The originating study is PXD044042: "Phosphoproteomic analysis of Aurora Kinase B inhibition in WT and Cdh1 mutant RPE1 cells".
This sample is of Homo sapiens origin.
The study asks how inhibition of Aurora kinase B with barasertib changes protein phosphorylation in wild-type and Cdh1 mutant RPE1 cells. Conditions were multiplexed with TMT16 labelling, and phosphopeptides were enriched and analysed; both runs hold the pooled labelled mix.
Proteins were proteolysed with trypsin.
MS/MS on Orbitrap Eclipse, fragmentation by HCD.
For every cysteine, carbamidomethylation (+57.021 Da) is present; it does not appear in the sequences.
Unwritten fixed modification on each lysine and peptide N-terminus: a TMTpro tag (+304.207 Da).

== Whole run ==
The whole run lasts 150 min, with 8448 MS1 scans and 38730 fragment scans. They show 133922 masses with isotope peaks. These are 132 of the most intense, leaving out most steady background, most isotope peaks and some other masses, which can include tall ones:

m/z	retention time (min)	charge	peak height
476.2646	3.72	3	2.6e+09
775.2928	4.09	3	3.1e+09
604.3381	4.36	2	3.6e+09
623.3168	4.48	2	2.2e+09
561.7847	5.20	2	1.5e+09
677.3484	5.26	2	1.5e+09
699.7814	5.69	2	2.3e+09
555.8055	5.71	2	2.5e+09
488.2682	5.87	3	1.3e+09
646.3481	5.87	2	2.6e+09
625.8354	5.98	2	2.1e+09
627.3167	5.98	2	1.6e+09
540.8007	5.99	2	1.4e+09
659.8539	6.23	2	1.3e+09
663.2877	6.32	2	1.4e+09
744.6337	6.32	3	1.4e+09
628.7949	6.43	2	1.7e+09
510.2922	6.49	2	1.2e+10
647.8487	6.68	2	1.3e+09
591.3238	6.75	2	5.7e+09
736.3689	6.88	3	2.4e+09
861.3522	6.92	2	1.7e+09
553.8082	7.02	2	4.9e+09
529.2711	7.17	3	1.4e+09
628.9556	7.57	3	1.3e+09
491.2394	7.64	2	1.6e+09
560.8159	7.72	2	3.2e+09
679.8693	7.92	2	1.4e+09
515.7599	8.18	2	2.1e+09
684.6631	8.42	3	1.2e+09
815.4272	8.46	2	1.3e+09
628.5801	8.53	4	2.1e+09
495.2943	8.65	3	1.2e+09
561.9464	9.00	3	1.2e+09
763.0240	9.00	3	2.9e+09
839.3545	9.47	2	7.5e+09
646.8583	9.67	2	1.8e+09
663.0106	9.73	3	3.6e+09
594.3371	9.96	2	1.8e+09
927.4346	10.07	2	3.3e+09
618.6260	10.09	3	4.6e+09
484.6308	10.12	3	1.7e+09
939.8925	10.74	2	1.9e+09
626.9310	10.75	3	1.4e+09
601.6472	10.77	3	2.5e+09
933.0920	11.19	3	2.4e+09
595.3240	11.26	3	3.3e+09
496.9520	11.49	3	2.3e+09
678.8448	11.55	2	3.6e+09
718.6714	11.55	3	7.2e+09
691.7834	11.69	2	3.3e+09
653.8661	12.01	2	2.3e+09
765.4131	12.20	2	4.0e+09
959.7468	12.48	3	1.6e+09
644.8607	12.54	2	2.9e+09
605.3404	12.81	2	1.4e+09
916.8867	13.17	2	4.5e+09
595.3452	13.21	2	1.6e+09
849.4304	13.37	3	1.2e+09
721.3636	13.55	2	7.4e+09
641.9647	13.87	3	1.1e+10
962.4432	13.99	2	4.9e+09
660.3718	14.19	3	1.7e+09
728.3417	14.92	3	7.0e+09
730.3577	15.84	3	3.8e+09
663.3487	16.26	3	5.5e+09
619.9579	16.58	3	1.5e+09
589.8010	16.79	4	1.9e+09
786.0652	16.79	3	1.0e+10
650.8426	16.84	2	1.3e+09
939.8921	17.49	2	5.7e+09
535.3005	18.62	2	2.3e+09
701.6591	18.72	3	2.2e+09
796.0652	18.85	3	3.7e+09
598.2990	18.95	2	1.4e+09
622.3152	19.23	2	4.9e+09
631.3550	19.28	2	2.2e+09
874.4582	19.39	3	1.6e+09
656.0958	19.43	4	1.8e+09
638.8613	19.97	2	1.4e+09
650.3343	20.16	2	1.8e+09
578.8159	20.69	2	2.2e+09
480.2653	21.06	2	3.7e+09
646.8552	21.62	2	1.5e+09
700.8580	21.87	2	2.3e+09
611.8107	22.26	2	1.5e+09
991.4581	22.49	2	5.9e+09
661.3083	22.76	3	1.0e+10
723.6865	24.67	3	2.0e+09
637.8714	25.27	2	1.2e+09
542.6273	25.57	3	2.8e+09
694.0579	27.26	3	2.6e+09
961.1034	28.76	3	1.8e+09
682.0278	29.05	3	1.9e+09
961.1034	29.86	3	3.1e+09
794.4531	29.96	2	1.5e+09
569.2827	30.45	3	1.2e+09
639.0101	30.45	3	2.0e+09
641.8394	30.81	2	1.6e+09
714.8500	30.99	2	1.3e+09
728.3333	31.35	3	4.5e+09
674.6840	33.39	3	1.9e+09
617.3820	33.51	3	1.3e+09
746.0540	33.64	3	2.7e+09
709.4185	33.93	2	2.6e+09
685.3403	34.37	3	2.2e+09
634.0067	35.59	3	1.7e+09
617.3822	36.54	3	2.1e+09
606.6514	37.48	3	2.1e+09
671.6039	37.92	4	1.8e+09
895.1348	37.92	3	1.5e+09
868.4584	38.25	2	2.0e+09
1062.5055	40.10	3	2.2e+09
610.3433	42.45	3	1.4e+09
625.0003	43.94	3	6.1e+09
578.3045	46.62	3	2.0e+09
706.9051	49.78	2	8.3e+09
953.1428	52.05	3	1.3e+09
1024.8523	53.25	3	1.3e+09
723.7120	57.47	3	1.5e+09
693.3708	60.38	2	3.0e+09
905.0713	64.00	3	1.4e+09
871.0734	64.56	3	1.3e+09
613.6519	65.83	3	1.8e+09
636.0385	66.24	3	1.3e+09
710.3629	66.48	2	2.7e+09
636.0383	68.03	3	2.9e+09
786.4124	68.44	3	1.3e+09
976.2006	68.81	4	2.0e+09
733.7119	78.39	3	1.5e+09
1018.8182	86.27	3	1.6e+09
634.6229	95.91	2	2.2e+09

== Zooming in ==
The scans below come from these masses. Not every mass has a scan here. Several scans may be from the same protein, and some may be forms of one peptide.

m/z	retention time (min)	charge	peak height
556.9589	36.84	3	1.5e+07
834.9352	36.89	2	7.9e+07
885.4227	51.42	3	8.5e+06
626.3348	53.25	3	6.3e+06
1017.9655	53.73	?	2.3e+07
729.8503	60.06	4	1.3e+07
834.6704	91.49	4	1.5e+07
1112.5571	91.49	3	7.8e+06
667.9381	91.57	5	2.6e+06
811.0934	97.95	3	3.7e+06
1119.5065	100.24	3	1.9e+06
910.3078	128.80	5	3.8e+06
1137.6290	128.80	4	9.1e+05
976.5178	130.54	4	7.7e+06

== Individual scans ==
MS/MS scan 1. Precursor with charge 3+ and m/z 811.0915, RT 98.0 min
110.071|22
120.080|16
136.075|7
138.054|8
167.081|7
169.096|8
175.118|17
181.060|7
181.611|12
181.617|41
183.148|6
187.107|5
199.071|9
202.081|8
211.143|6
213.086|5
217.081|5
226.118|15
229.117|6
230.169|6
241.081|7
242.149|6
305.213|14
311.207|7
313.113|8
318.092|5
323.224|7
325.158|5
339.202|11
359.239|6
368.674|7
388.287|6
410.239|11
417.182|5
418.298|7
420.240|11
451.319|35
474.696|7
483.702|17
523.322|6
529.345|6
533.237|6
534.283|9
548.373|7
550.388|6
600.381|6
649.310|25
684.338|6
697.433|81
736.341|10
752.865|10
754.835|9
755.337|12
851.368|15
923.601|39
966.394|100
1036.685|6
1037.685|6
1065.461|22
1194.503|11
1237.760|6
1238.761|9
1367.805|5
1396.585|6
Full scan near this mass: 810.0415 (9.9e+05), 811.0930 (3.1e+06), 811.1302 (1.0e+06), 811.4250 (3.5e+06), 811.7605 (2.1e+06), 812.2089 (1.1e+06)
Candidate sequences:
#1 DNDSDDVESNLLLPAGIALR (confidence 99%)
Protein: Myoferlin (MYOF, Q9NZM1)
Fragment assignments: 966.394 -> b6; 697.433 -> y7; 923.601 -> y9; 649.310 -> b3; 1065.461 -> b7; 175.118 -> y1; 851.368 -> b5; 226.118 -> int(PAG); 305.213 -> cleaved tag; 420.240 -> b1; 410.239 -> int(PAGIA); 339.202 -> int(LPAG); 1194.503 -> b8; 736.341 -> b4; 534.283 -> b2; 199.071 -> int(ES-H2O); 1238.761 -> y12 13C; 169.096 -> int(PA); 202.081 -> int(SN); 1037.685 -> y10 13C; 1237.760 -> y12; 600.381 -> y6; 529.345 -> y5; 229.117 -> int(VE); 1036.685 -> y10; 359.239 -> y3; 242.149 -> int(AGI); 183.148 -> int(LP-CO); 211.143 -> int(LP); 523.322 -> int(PAGIAL); 217.081 -> int(ES); 318.092 -> int(DSD)

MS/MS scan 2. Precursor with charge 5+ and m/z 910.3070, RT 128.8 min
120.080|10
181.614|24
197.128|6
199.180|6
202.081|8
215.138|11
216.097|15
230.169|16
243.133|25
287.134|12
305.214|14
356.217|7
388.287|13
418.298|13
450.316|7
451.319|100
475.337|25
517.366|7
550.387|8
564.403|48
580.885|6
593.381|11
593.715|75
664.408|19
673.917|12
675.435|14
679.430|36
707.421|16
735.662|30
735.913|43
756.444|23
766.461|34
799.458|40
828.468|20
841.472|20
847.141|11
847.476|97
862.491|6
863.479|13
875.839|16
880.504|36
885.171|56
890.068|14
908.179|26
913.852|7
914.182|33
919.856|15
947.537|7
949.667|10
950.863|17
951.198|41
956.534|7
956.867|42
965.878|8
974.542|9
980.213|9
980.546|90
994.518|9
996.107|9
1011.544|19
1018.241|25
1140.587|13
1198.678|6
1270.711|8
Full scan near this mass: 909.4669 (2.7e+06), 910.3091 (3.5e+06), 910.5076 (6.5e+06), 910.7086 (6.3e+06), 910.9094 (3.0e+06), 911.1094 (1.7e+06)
Candidate sequences:
#1 IVKPNGEKPDEFESGISQALLELEMNSDLK (confidence 99%)
Protein: Small ribosomal subunit protein eS7 (RPS7, P62081)
Fragment assignments: 451.319 -> y1; 847.476 -> b15³⁺; 980.546 -> b19³⁺; 593.715 -> b8³⁺; 885.171 -> b16³⁺; 564.403 -> y2; 956.867 -> b18³⁺; 799.458 -> b13³⁺; 880.504 -> y5; 679.430 -> y3; 766.461 -> y4; 914.182 -> b17³⁺; 1018.241 -> b20³⁺; 475.337 -> b3²⁺; 243.133 -> int(LE); 756.444 -> b12³⁺; 828.468 -> b14³⁺; 1011.544 -> y6; 664.408 -> b10³⁺; 707.421 -> b11³⁺; 216.097 -> int(SQ); 305.214 -> cleaved tag; 890.068 -> b8²⁺; 418.298 -> b1; 1140.587 -> y7; 863.479 -> y5-NH3; 287.134 -> int(SQA); 673.917 -> b7²⁺; 215.138 -> int(LE-CO); 120.080 -> imm F; 949.667 -> b3; 994.518 -> y6-NH3; 996.107 -> b10²⁺; 1270.711 -> b15²⁺; 202.081 -> int(NS); 517.366 -> b2; 356.217 -> int(LLE); 580.885 -> b5²⁺; 862.491 -> y5-H2O; 1198.678 -> b13²⁺

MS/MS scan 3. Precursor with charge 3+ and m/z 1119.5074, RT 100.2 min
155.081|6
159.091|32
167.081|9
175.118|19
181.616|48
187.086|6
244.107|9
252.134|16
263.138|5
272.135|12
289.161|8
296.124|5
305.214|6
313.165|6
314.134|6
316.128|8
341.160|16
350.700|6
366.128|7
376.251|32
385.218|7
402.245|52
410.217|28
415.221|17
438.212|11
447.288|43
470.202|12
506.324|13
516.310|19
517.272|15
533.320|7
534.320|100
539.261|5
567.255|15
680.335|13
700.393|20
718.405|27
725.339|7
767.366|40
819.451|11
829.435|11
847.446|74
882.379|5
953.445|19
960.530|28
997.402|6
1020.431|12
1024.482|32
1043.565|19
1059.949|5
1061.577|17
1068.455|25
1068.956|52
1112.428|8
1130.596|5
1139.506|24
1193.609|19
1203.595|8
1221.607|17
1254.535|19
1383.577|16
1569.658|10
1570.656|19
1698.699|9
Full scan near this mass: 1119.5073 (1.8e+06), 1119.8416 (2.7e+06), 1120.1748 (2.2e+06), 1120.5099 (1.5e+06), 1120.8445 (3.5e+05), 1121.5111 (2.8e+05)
Candidate sequences:
#1 AASPSELTCPPGWEWEDDAWSYDINR (confidence 99%)
Protein: Myoferlin (MYOF, Q9NZM1)
Fragment assignments: 534.320 -> b3; 847.446 -> b6; 1068.956 -> y17²⁺ 13C; 402.245 -> y3; 447.288 -> b2; 767.366 -> y6; 376.251 -> b1; 1024.482 -> y8; 159.091 -> imm W; 960.530 -> b7; 718.405 -> b5; 1068.455 -> y17²⁺; 1139.506 -> y9; 700.393 -> b5-H2O; 175.118 -> y1; 1254.535 -> y10; 1193.609 -> a9; 1570.656 -> y12 13C; 953.445 -> y7; 516.310 -> b3-H2O; 1043.565 -> b8-H2O; 1221.607 -> b9; 1061.577 -> b8; 1383.577 -> y11; 252.134 -> int(PPG); 341.160 -> int(PGW); 567.255 -> int(PPGWE); 517.272 -> y4; 680.335 -> y5; 506.324 -> a3; 272.135 -> y2-NH3; 470.202 -> int(PGWE); 438.212 -> int(PPGW); 819.451 -> a6; 829.435 -> b6-H2O; 1569.658 -> y12; 1698.699 -> y13; 244.107 -> int(GW); 289.161 -> y2; 316.128 -> int(WE); 1203.595 -> b9-H2O; 366.128 -> int(SYD); 385.218 -> y3-NH3; 314.134 -> int(PSE); 305.214 -> cleaved tag; 155.081 -> int(PG); 1059.949 -> y17-NH3²⁺; 296.124 -> int(PSE-H2O)

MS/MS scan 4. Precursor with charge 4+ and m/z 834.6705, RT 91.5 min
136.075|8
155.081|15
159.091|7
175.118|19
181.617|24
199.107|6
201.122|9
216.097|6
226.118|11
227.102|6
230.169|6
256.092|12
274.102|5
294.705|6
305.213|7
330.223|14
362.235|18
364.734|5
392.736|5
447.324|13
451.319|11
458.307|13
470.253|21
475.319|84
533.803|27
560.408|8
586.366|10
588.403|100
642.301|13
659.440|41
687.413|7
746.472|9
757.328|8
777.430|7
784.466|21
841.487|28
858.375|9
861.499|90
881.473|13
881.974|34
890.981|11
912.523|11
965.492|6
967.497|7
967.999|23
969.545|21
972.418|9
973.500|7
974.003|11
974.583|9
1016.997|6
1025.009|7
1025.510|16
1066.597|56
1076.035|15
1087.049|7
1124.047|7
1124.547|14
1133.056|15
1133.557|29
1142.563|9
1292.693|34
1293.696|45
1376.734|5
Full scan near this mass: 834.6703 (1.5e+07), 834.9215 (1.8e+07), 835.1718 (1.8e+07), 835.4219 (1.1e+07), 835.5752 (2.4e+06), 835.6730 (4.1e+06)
Candidate sequences:
#1 GLLASDLNTDGDMRVT[Phospho]PEPGAGPTQGLLR (confidence 99%)
Protein: Transcriptional repressor p66-alpha (GATAD2A, Q86YP4)
Fragment assignments: 588.403 -> b3; 861.499 -> b6; 475.319 -> b2; 1066.597 -> y11; 1293.696 -> y13 13C; 659.440 -> b4; 1292.693 -> y13; 841.487 -> y8; 533.803 -> y11²⁺; 784.466 -> y7; 969.545 -> y10; 175.118 -> y1; 362.235 -> b1; 155.081 -> int(PG); 447.324 -> a2; 881.473 -> y17-H3PO4²⁺; 458.307 -> y4; 256.092 -> int(ASD-H2O); 974.003 -> b16-H3PO4²⁺ 13C; 912.523 -> y9; 226.118 -> int(PGA); 586.366 -> y5; 746.472 -> b5; 974.583 -> b7; 560.408 -> a3; 687.413 -> y6; 973.500 -> b16-H3PO4²⁺; 305.213 -> cleaved tag; 967.497 -> y19-H3PO4²⁺; 1025.009 -> y20-H3PO4²⁺; 227.102 -> int(PE); 216.097 -> int(NT); 199.107 -> int(PT); 392.736 -> y7²⁺; 274.102 -> int(ASD)

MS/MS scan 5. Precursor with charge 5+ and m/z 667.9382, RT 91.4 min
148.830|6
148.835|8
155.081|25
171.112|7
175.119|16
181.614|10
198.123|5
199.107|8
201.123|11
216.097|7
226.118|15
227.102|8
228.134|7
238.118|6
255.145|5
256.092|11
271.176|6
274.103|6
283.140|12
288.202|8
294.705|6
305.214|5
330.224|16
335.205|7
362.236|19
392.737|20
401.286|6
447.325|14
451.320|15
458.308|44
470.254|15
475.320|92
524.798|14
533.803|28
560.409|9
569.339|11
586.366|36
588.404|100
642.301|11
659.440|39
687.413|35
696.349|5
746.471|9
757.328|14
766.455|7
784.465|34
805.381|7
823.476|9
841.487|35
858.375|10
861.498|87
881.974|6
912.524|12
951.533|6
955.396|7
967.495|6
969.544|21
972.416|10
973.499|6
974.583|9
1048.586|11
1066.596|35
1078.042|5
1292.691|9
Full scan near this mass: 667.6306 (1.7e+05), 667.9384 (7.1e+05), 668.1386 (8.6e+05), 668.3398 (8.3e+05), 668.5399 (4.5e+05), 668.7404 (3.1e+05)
The same neutral mass as scan 4, at another charge and at about the same time. Shared peaks include scan 4's y7, y7²⁺, y8, y9, y10, y11, y11²⁺ and y13.
Candidate sequences:
#1 GLLASDLNTDGDMRVT[Phospho]PEPGAGPTQGLLR (confidence 90%)
#2 GLLASDLNT[Phospho]DGDMRVTPEPGAGPTQGLLR (confidence 10%)
Same sequence; the site is what is uncertain.
Protein: Transcriptional repressor p66-alpha (GATAD2A, Q86YP4)
Fragment assignments (top candidate): 588.404 -> b3; 475.320 -> b2; 861.498 -> b6; 458.308 -> y4; 659.440 -> b4; 586.366 -> y5; 1066.596 -> y11; 841.487 -> y8; 687.413 -> y6; 784.465 -> y7; 533.803 -> y11²⁺; 155.081 -> int(PG); 969.544 -> y10; 392.737 -> y7²⁺; 362.236 -> b1; 175.119 -> y1; 226.118 -> int(PGA); 447.325 -> a2; 524.798 -> y11-H2O²⁺; 283.140 -> int(PGAG); 912.524 -> y9; 1048.586 -> y11-H2O; 569.339 -> y5-NH3; 256.092 -> int(ASD-H2O); 1292.691 -> y13; 560.409 -> a3; 746.471 -> b5; 974.583 -> b7; 823.476 -> y8-H2O; 227.102 -> int(PE); 288.202 -> y2; 199.107 -> int(PT); 216.097 -> int(NT); 335.205 -> y6-H2O²⁺; 171.112 -> int(GL); 228.134 -> int(LN); 766.455 -> y7-H2O; 274.103 -> int(ASD); 951.533 -> y10-H2O; 271.176 -> y2-NH3; 401.286 -> y3; 967.495 -> y19-H3PO4²⁺; 973.499 -> b16-H3PO4²⁺; 305.214 -> cleaved tag

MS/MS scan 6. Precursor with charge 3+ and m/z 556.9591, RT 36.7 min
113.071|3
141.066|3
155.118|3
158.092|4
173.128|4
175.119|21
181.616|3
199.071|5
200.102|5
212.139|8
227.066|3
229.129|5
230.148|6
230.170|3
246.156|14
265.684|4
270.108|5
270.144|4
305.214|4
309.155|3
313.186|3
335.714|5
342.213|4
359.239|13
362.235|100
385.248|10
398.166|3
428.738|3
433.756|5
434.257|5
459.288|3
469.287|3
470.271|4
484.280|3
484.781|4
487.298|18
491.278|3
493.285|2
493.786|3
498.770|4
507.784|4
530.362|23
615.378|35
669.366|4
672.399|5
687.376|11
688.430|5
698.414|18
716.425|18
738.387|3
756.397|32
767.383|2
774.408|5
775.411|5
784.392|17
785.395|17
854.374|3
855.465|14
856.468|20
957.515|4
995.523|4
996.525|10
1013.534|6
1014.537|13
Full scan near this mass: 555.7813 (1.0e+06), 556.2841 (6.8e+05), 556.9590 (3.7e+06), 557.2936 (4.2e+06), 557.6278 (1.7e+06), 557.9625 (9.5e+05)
Candidate sequences:
#1 GPVGTVS[Phospho]EAQLAR (confidence 99%)
Protein: Myoferlin (MYOF, Q9NZM1)
Fragment assignments: 362.235 -> b1; 615.378 -> b4; 756.397 -> y7-H3PO4; 530.362 -> a3; 175.119 -> y1; 698.414 -> b5-H2O; 487.298 -> y4; 716.425 -> b5; 855.465 -> y8-H3PO4; 246.156 -> y2; 359.239 -> y3; 687.376 -> y6; 1013.534 -> y10-H3PO4; 200.102 -> int(AQ); 229.129 -> y2-NH3; 688.430 -> a5; 305.214 -> cleaved tag; 158.092 -> y1-NH3; 342.213 -> y3-NH3; 470.271 -> y4-NH3; 669.366 -> y6-H2O; 459.288 -> b2; 854.374 -> y7; 313.186 -> int(AQL); 469.287 -> y4-H2O

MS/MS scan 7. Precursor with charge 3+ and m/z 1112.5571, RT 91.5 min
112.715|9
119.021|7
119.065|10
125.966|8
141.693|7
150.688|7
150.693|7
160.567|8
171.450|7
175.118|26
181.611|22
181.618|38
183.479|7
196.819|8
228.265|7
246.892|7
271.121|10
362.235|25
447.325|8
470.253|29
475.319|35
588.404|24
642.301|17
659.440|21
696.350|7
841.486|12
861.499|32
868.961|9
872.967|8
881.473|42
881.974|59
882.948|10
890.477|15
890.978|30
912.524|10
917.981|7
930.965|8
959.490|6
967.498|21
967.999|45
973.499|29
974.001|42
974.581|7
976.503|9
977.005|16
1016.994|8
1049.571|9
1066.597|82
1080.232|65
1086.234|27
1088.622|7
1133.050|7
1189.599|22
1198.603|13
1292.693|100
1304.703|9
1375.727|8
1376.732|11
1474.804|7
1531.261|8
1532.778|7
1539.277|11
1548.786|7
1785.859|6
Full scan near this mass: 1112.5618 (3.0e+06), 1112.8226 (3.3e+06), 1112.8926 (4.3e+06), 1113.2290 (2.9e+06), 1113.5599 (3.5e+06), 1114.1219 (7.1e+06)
The same neutral mass as scan 4, at another charge and at about the same time. Shared peaks include scan 4's b4, b6, b7, y1, y8, y9, y11 and y13.
Candidate sequences:
#1 GLLASDLNTDGDMRVT[Phospho]PEPGAGPTQGLLR (confidence 98%)
Protein: Transcriptional repressor p66-alpha (GATAD2A, Q86YP4)
Fragment assignments: 1292.693 -> y13; 1066.597 -> y11; 881.974 -> y17-H3PO4²⁺ 13C; 967.999 -> y19-H3PO4²⁺ 13C; 974.001 -> b16-H3PO4²⁺ 13C; 881.473 -> y17-H3PO4²⁺; 475.319 -> b2; 861.499 -> b6; 973.499 -> b16-H3PO4²⁺; 175.118 -> y1; 362.235 -> b1; 588.404 -> b3; 967.498 -> y19-H3PO4²⁺; 659.440 -> b4; 841.486 -> y8; 1376.732 -> y14-H3PO4 13C; 912.524 -> y9; 1049.571 -> y11-NH3; 1304.703 -> b10; 447.325 -> a2; 1375.727 -> y14-H3PO4; 1474.804 -> y15-H3PO4; 974.581 -> b7; 1088.622 -> b8

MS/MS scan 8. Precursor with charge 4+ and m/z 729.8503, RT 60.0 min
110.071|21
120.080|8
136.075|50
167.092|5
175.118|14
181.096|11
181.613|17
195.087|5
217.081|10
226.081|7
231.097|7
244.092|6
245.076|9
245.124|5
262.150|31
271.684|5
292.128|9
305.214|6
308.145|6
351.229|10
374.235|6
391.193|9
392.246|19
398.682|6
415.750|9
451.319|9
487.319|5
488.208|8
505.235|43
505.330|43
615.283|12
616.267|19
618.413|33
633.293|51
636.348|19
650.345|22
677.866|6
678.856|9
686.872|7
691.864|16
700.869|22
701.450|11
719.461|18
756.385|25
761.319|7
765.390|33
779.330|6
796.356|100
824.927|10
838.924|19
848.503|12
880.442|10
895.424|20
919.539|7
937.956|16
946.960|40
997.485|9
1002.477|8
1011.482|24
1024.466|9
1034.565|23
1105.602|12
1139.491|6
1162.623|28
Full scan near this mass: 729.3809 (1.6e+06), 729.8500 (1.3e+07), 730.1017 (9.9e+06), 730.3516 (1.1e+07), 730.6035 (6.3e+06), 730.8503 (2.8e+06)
Candidate sequences:
#1 SLLTEADAGHTEFTDEVYQNESR (confidence 99%)
Protein: Myoferlin (MYOF, Q9NZM1)
Fragment assignments: 796.356 -> y6; 633.293 -> y5; 136.075 -> imm Y; 505.330 -> b2; 505.235 -> y4; 946.960 -> b15²⁺; 618.413 -> b3; 765.390 -> b12²⁺; 262.150 -> y2; 1162.623 -> b9; 756.385 -> b12-H2O²⁺; 1011.482 -> b16²⁺; 1034.565 -> b7; 650.345 -> b10²⁺; 700.869 -> b11²⁺; 110.071 -> imm H; 895.424 -> y7; 392.246 -> b1; 616.267 -> y5-NH3; 838.924 -> b13²⁺; 719.461 -> b4; 691.864 -> b11-H2O²⁺; 937.956 -> b15-H2O²⁺; 175.118 -> y1; 848.503 -> b5; 1105.602 -> b8; 615.283 -> y5-H2O; 701.450 -> b4-H2O; 880.442 -> b14-H2O²⁺; 217.081 -> int(TD); 245.076 -> int(DE); 292.128 -> int(YQ); 1024.466 -> y8; 391.193 -> y3; 120.080 -> imm F; 1002.477 -> b16-H2O²⁺; 488.208 -> y4-NH3; 919.539 -> b6; 231.097 -> int(TE); 226.081 -> int(NE-H2O); 1139.491 -> y9; 244.092 -> int(NE); 308.145 -> y5-H2O²⁺; 398.682 -> y6²⁺; 305.214 -> cleaved tag; 779.330 -> y6-NH3; 487.319 -> b2-H2O; 167.092 -> int(GH-CO); 245.124 -> y2-NH3; 195.087 -> int(GH)

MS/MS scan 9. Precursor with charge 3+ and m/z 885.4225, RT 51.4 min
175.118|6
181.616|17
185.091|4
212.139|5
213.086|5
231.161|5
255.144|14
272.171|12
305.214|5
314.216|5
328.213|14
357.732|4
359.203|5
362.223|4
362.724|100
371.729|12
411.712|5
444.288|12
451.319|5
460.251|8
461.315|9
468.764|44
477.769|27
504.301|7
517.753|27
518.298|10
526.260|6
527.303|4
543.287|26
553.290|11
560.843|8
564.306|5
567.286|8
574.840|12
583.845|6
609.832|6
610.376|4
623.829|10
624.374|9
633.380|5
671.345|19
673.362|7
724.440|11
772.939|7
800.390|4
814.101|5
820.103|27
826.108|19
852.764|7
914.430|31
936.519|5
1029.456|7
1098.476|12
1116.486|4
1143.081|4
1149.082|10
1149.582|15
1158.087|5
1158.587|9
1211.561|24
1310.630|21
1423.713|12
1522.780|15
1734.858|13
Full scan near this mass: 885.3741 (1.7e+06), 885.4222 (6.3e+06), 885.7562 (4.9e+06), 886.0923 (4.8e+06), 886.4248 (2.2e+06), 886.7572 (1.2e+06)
Candidate sequences:
#1 RPPS[Phospho]PDVIVLS[Phospho]DNEQPSSPR (confidence 99%)
Protein: Transcriptional repressor p66-alpha (GATAD2A, Q86YP4)
Fragment assignments: 362.724 -> b4-H3PO4²⁺; 468.764 -> b6-H3PO4²⁺; 914.430 -> y8; 517.753 -> b6²⁺; 543.287 -> y5; 1211.561 -> y11-H3PO4; 1310.630 -> y12-H3PO4; 671.345 -> y6; 1522.780 -> y14-H3PO4; 255.144 -> y2-NH3; 328.213 -> b3²⁺; 1734.858 -> y16-H3PO4; 272.171 -> y2; 1098.476 -> y10-H3PO4; 1423.713 -> y13-H3PO4; 574.840 -> b8-H3PO4²⁺; 724.440 -> b4-H3PO4; 518.298 -> b7-H3PO4²⁺; 623.829 -> b8²⁺; 461.315 -> b1; 624.374 -> b9-H3PO4²⁺; 567.286 -> b7²⁺; 1029.456 -> y9; 673.362 -> b9²⁺; 852.764 -> precursor-H3PO4³⁺; 526.260 -> y5-NH3; 175.118 -> y1; 936.519 -> b6-H3PO4; 411.712 -> b4²⁺; 305.214 -> cleaved tag; 213.086 -> int(PD); 231.161 -> b1²⁺; 359.203 -> y3; 185.091 -> int(PS); 800.390 -> y7

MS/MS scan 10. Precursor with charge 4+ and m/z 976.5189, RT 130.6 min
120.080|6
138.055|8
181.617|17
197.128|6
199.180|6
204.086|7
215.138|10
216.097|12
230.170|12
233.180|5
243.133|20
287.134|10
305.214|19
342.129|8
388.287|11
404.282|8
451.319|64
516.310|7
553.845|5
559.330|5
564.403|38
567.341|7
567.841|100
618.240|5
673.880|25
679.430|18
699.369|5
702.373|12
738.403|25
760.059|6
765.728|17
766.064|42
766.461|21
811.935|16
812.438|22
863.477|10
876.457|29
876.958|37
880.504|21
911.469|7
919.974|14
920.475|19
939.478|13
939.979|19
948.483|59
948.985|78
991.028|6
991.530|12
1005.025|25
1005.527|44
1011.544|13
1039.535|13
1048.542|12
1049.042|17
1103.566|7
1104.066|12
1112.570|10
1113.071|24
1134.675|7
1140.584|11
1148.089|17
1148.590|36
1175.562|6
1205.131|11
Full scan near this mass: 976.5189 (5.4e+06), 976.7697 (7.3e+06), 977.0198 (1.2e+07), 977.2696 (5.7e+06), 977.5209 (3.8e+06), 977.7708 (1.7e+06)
Relative to scan 2, the neutral mass is about 644.45 Da lighter. Shared peaks include scan 2's y1, y2, y3, y4, y5, y6 and y7. Shifted by that mass, divided by the ion's charge: that scan's b8²⁺ to 567.841 (b5²⁺ here), b10²⁺ to 673.880 (b7²⁺ here), b13²⁺ to 876.457 (b10²⁺ here), b15²⁺ to 948.483 (b12²⁺ here).
Candidate sequences:
#1 PNGEKPDEFESGISQALLELEMNSDLK (confidence 99%)
Protein: Small ribosomal subunit protein eS7 (RPS7, P62081)
Fragment assignments: 567.841 -> b5²⁺; 948.985 -> b12²⁺ 13C; 451.319 -> y1; 948.483 -> b12²⁺; 1005.527 -> b13²⁺ 13C; 564.403 -> y2; 876.958 -> b10²⁺ 13C; 1148.590 -> b16²⁺ 13C; 876.457 -> b10²⁺; 738.403 -> b8²⁺; 673.880 -> b7²⁺; 1005.025 -> b13²⁺; 1113.071 -> b15²⁺ 13C; 812.438 -> b9²⁺ 13C; 880.504 -> y5; 766.461 -> y4; 243.133 -> int(LE); 939.979 -> b12-H2O²⁺ 13C; 920.475 -> b11²⁺ 13C; 305.214 -> cleaved tag; 679.430 -> y3; 1049.042 -> b14²⁺ 13C; 1148.089 -> b16²⁺; 811.935 -> b9²⁺; 919.974 -> b11²⁺; 939.478 -> b12-H2O²⁺; 1011.544 -> y6; 1039.535 -> b14-H2O²⁺; 702.373 -> b4; 216.097 -> int(SQ); 1048.542 -> b14²⁺; 1104.066 -> b15-NH3²⁺; 1140.584 -> y7; 215.138 -> int(LE-CO); 863.477 -> y5-NH3; 1112.570 -> b15²⁺; 287.134 -> int(SQA); 342.129 -> int(PDE); 1103.566 -> b15-H2O²⁺; 516.310 -> b2; 1134.675 -> b5; 120.080 -> imm F; 559.330 -> b5-NH3²⁺; 618.240 -> int(PDEFE)

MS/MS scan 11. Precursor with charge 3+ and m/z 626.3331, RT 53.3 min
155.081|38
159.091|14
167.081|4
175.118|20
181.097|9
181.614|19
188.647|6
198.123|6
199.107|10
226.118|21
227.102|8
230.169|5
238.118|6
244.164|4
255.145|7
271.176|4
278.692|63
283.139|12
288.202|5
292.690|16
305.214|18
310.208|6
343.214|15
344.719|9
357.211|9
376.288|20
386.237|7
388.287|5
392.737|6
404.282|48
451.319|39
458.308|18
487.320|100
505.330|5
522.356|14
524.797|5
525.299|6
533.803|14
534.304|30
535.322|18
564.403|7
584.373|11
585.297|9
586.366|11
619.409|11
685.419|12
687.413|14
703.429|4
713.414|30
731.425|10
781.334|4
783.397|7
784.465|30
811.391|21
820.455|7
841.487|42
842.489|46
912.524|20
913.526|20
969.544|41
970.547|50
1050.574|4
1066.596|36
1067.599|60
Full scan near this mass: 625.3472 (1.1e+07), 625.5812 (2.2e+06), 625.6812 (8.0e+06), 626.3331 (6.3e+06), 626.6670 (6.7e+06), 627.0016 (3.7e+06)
Relative to scan 7, this peptide measures about 1458.67 Da lighter. Shared peaks include scan 7's y1, y8, y9 and y11.
Candidate sequences:
#1 VT[Phospho]PEPGAGPTQGLLR (confidence 99%)
Protein: Transcriptional repressor p66-alpha (GATAD2A, Q86YP4)
Fragment assignments: 487.320 -> b2-H3PO4; 404.282 -> b1; 841.487 -> y8; 969.544 -> y10; 155.081 -> int(PG); 1066.596 -> y11; 713.414 -> b4-H3PO4; 784.465 -> y7; 226.118 -> int(PGA); 811.391 -> b4; 913.526 -> y9 13C; 376.288 -> a1; 175.118 -> y1; 912.524 -> y9; 458.308 -> y4; 305.214 -> cleaved tag; 533.803 -> y11²⁺; 687.413 -> y6; 283.139 -> int(PGAG); 586.366 -> y5; 584.373 -> b3-H3PO4; 199.107 -> int(PT); 181.097 -> int(PT-H2O); 585.297 -> b2; 227.102 -> int(PE); 783.397 -> a4; 392.737 -> y7²⁺; 525.299 -> y11-H2O²⁺ 13C; 524.797 -> y11-H2O²⁺; 288.202 -> y2; 271.176 -> y2-NH3

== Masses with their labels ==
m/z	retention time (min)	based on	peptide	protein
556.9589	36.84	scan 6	GPVGTVS[Phospho]EAQLAR	MYOF
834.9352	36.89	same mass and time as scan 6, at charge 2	GPVGTVS[Phospho]EAQLAR	MYOF
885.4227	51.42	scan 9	RPPS[Phospho]PDVIVLS[Phospho]DNEQPSSPR	GATAD2A
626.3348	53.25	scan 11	VT[Phospho]PEPGAGPTQGLLR	GATAD2A
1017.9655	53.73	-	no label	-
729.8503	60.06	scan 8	SLLTEADAGHTEFTDEVYQNESR	MYOF
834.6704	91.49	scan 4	GLLASDLNTDGDMRVT[Phospho]PEPGAGPTQGLLR	GATAD2A
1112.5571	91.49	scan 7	GLLASDLNTDGDMRVT[Phospho]PEPGAGPTQGLLR	GATAD2A
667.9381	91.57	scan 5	GLLASDLNTDGDMRVT[Phospho]PEPGAGPTQGLLR (site uncertain)	GATAD2A
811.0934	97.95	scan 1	DNDSDDVESNLLLPAGIALR	MYOF
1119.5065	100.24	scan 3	AASPSELTCPPGWEWEDDAWSYDINR	MYOF
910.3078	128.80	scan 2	IVKPNGEKPDEFESGISQALLELEMNSDLK	RPS7
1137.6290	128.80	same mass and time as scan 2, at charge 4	IVKPNGEKPDEFESGISQALLELEMNSDLK	RPS7
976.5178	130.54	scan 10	PNGEKPDEFESGISQALLELEMNSDLK	RPS7

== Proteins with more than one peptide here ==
- Scans 1, 3, 6 and 8: 4 peptides of Myoferlin (MYOF, Q9NZM1). These scans cover residues 168-180, 337-356, 918-940 and 961-986 of its 2061 residues.
- Scans 2 and 10: 2 peptides of Small ribosomal subunit protein eS7 (RPS7, P62081). These scans cover residues 8-37 of its 194 residues.
- Scans 4, 5, 7, 9 and 11: 3 peptides of Transcriptional repressor p66-alpha (GATAD2A, Q86YP4). These scans cover residues 34-62 and 97-116 of its 633 residues.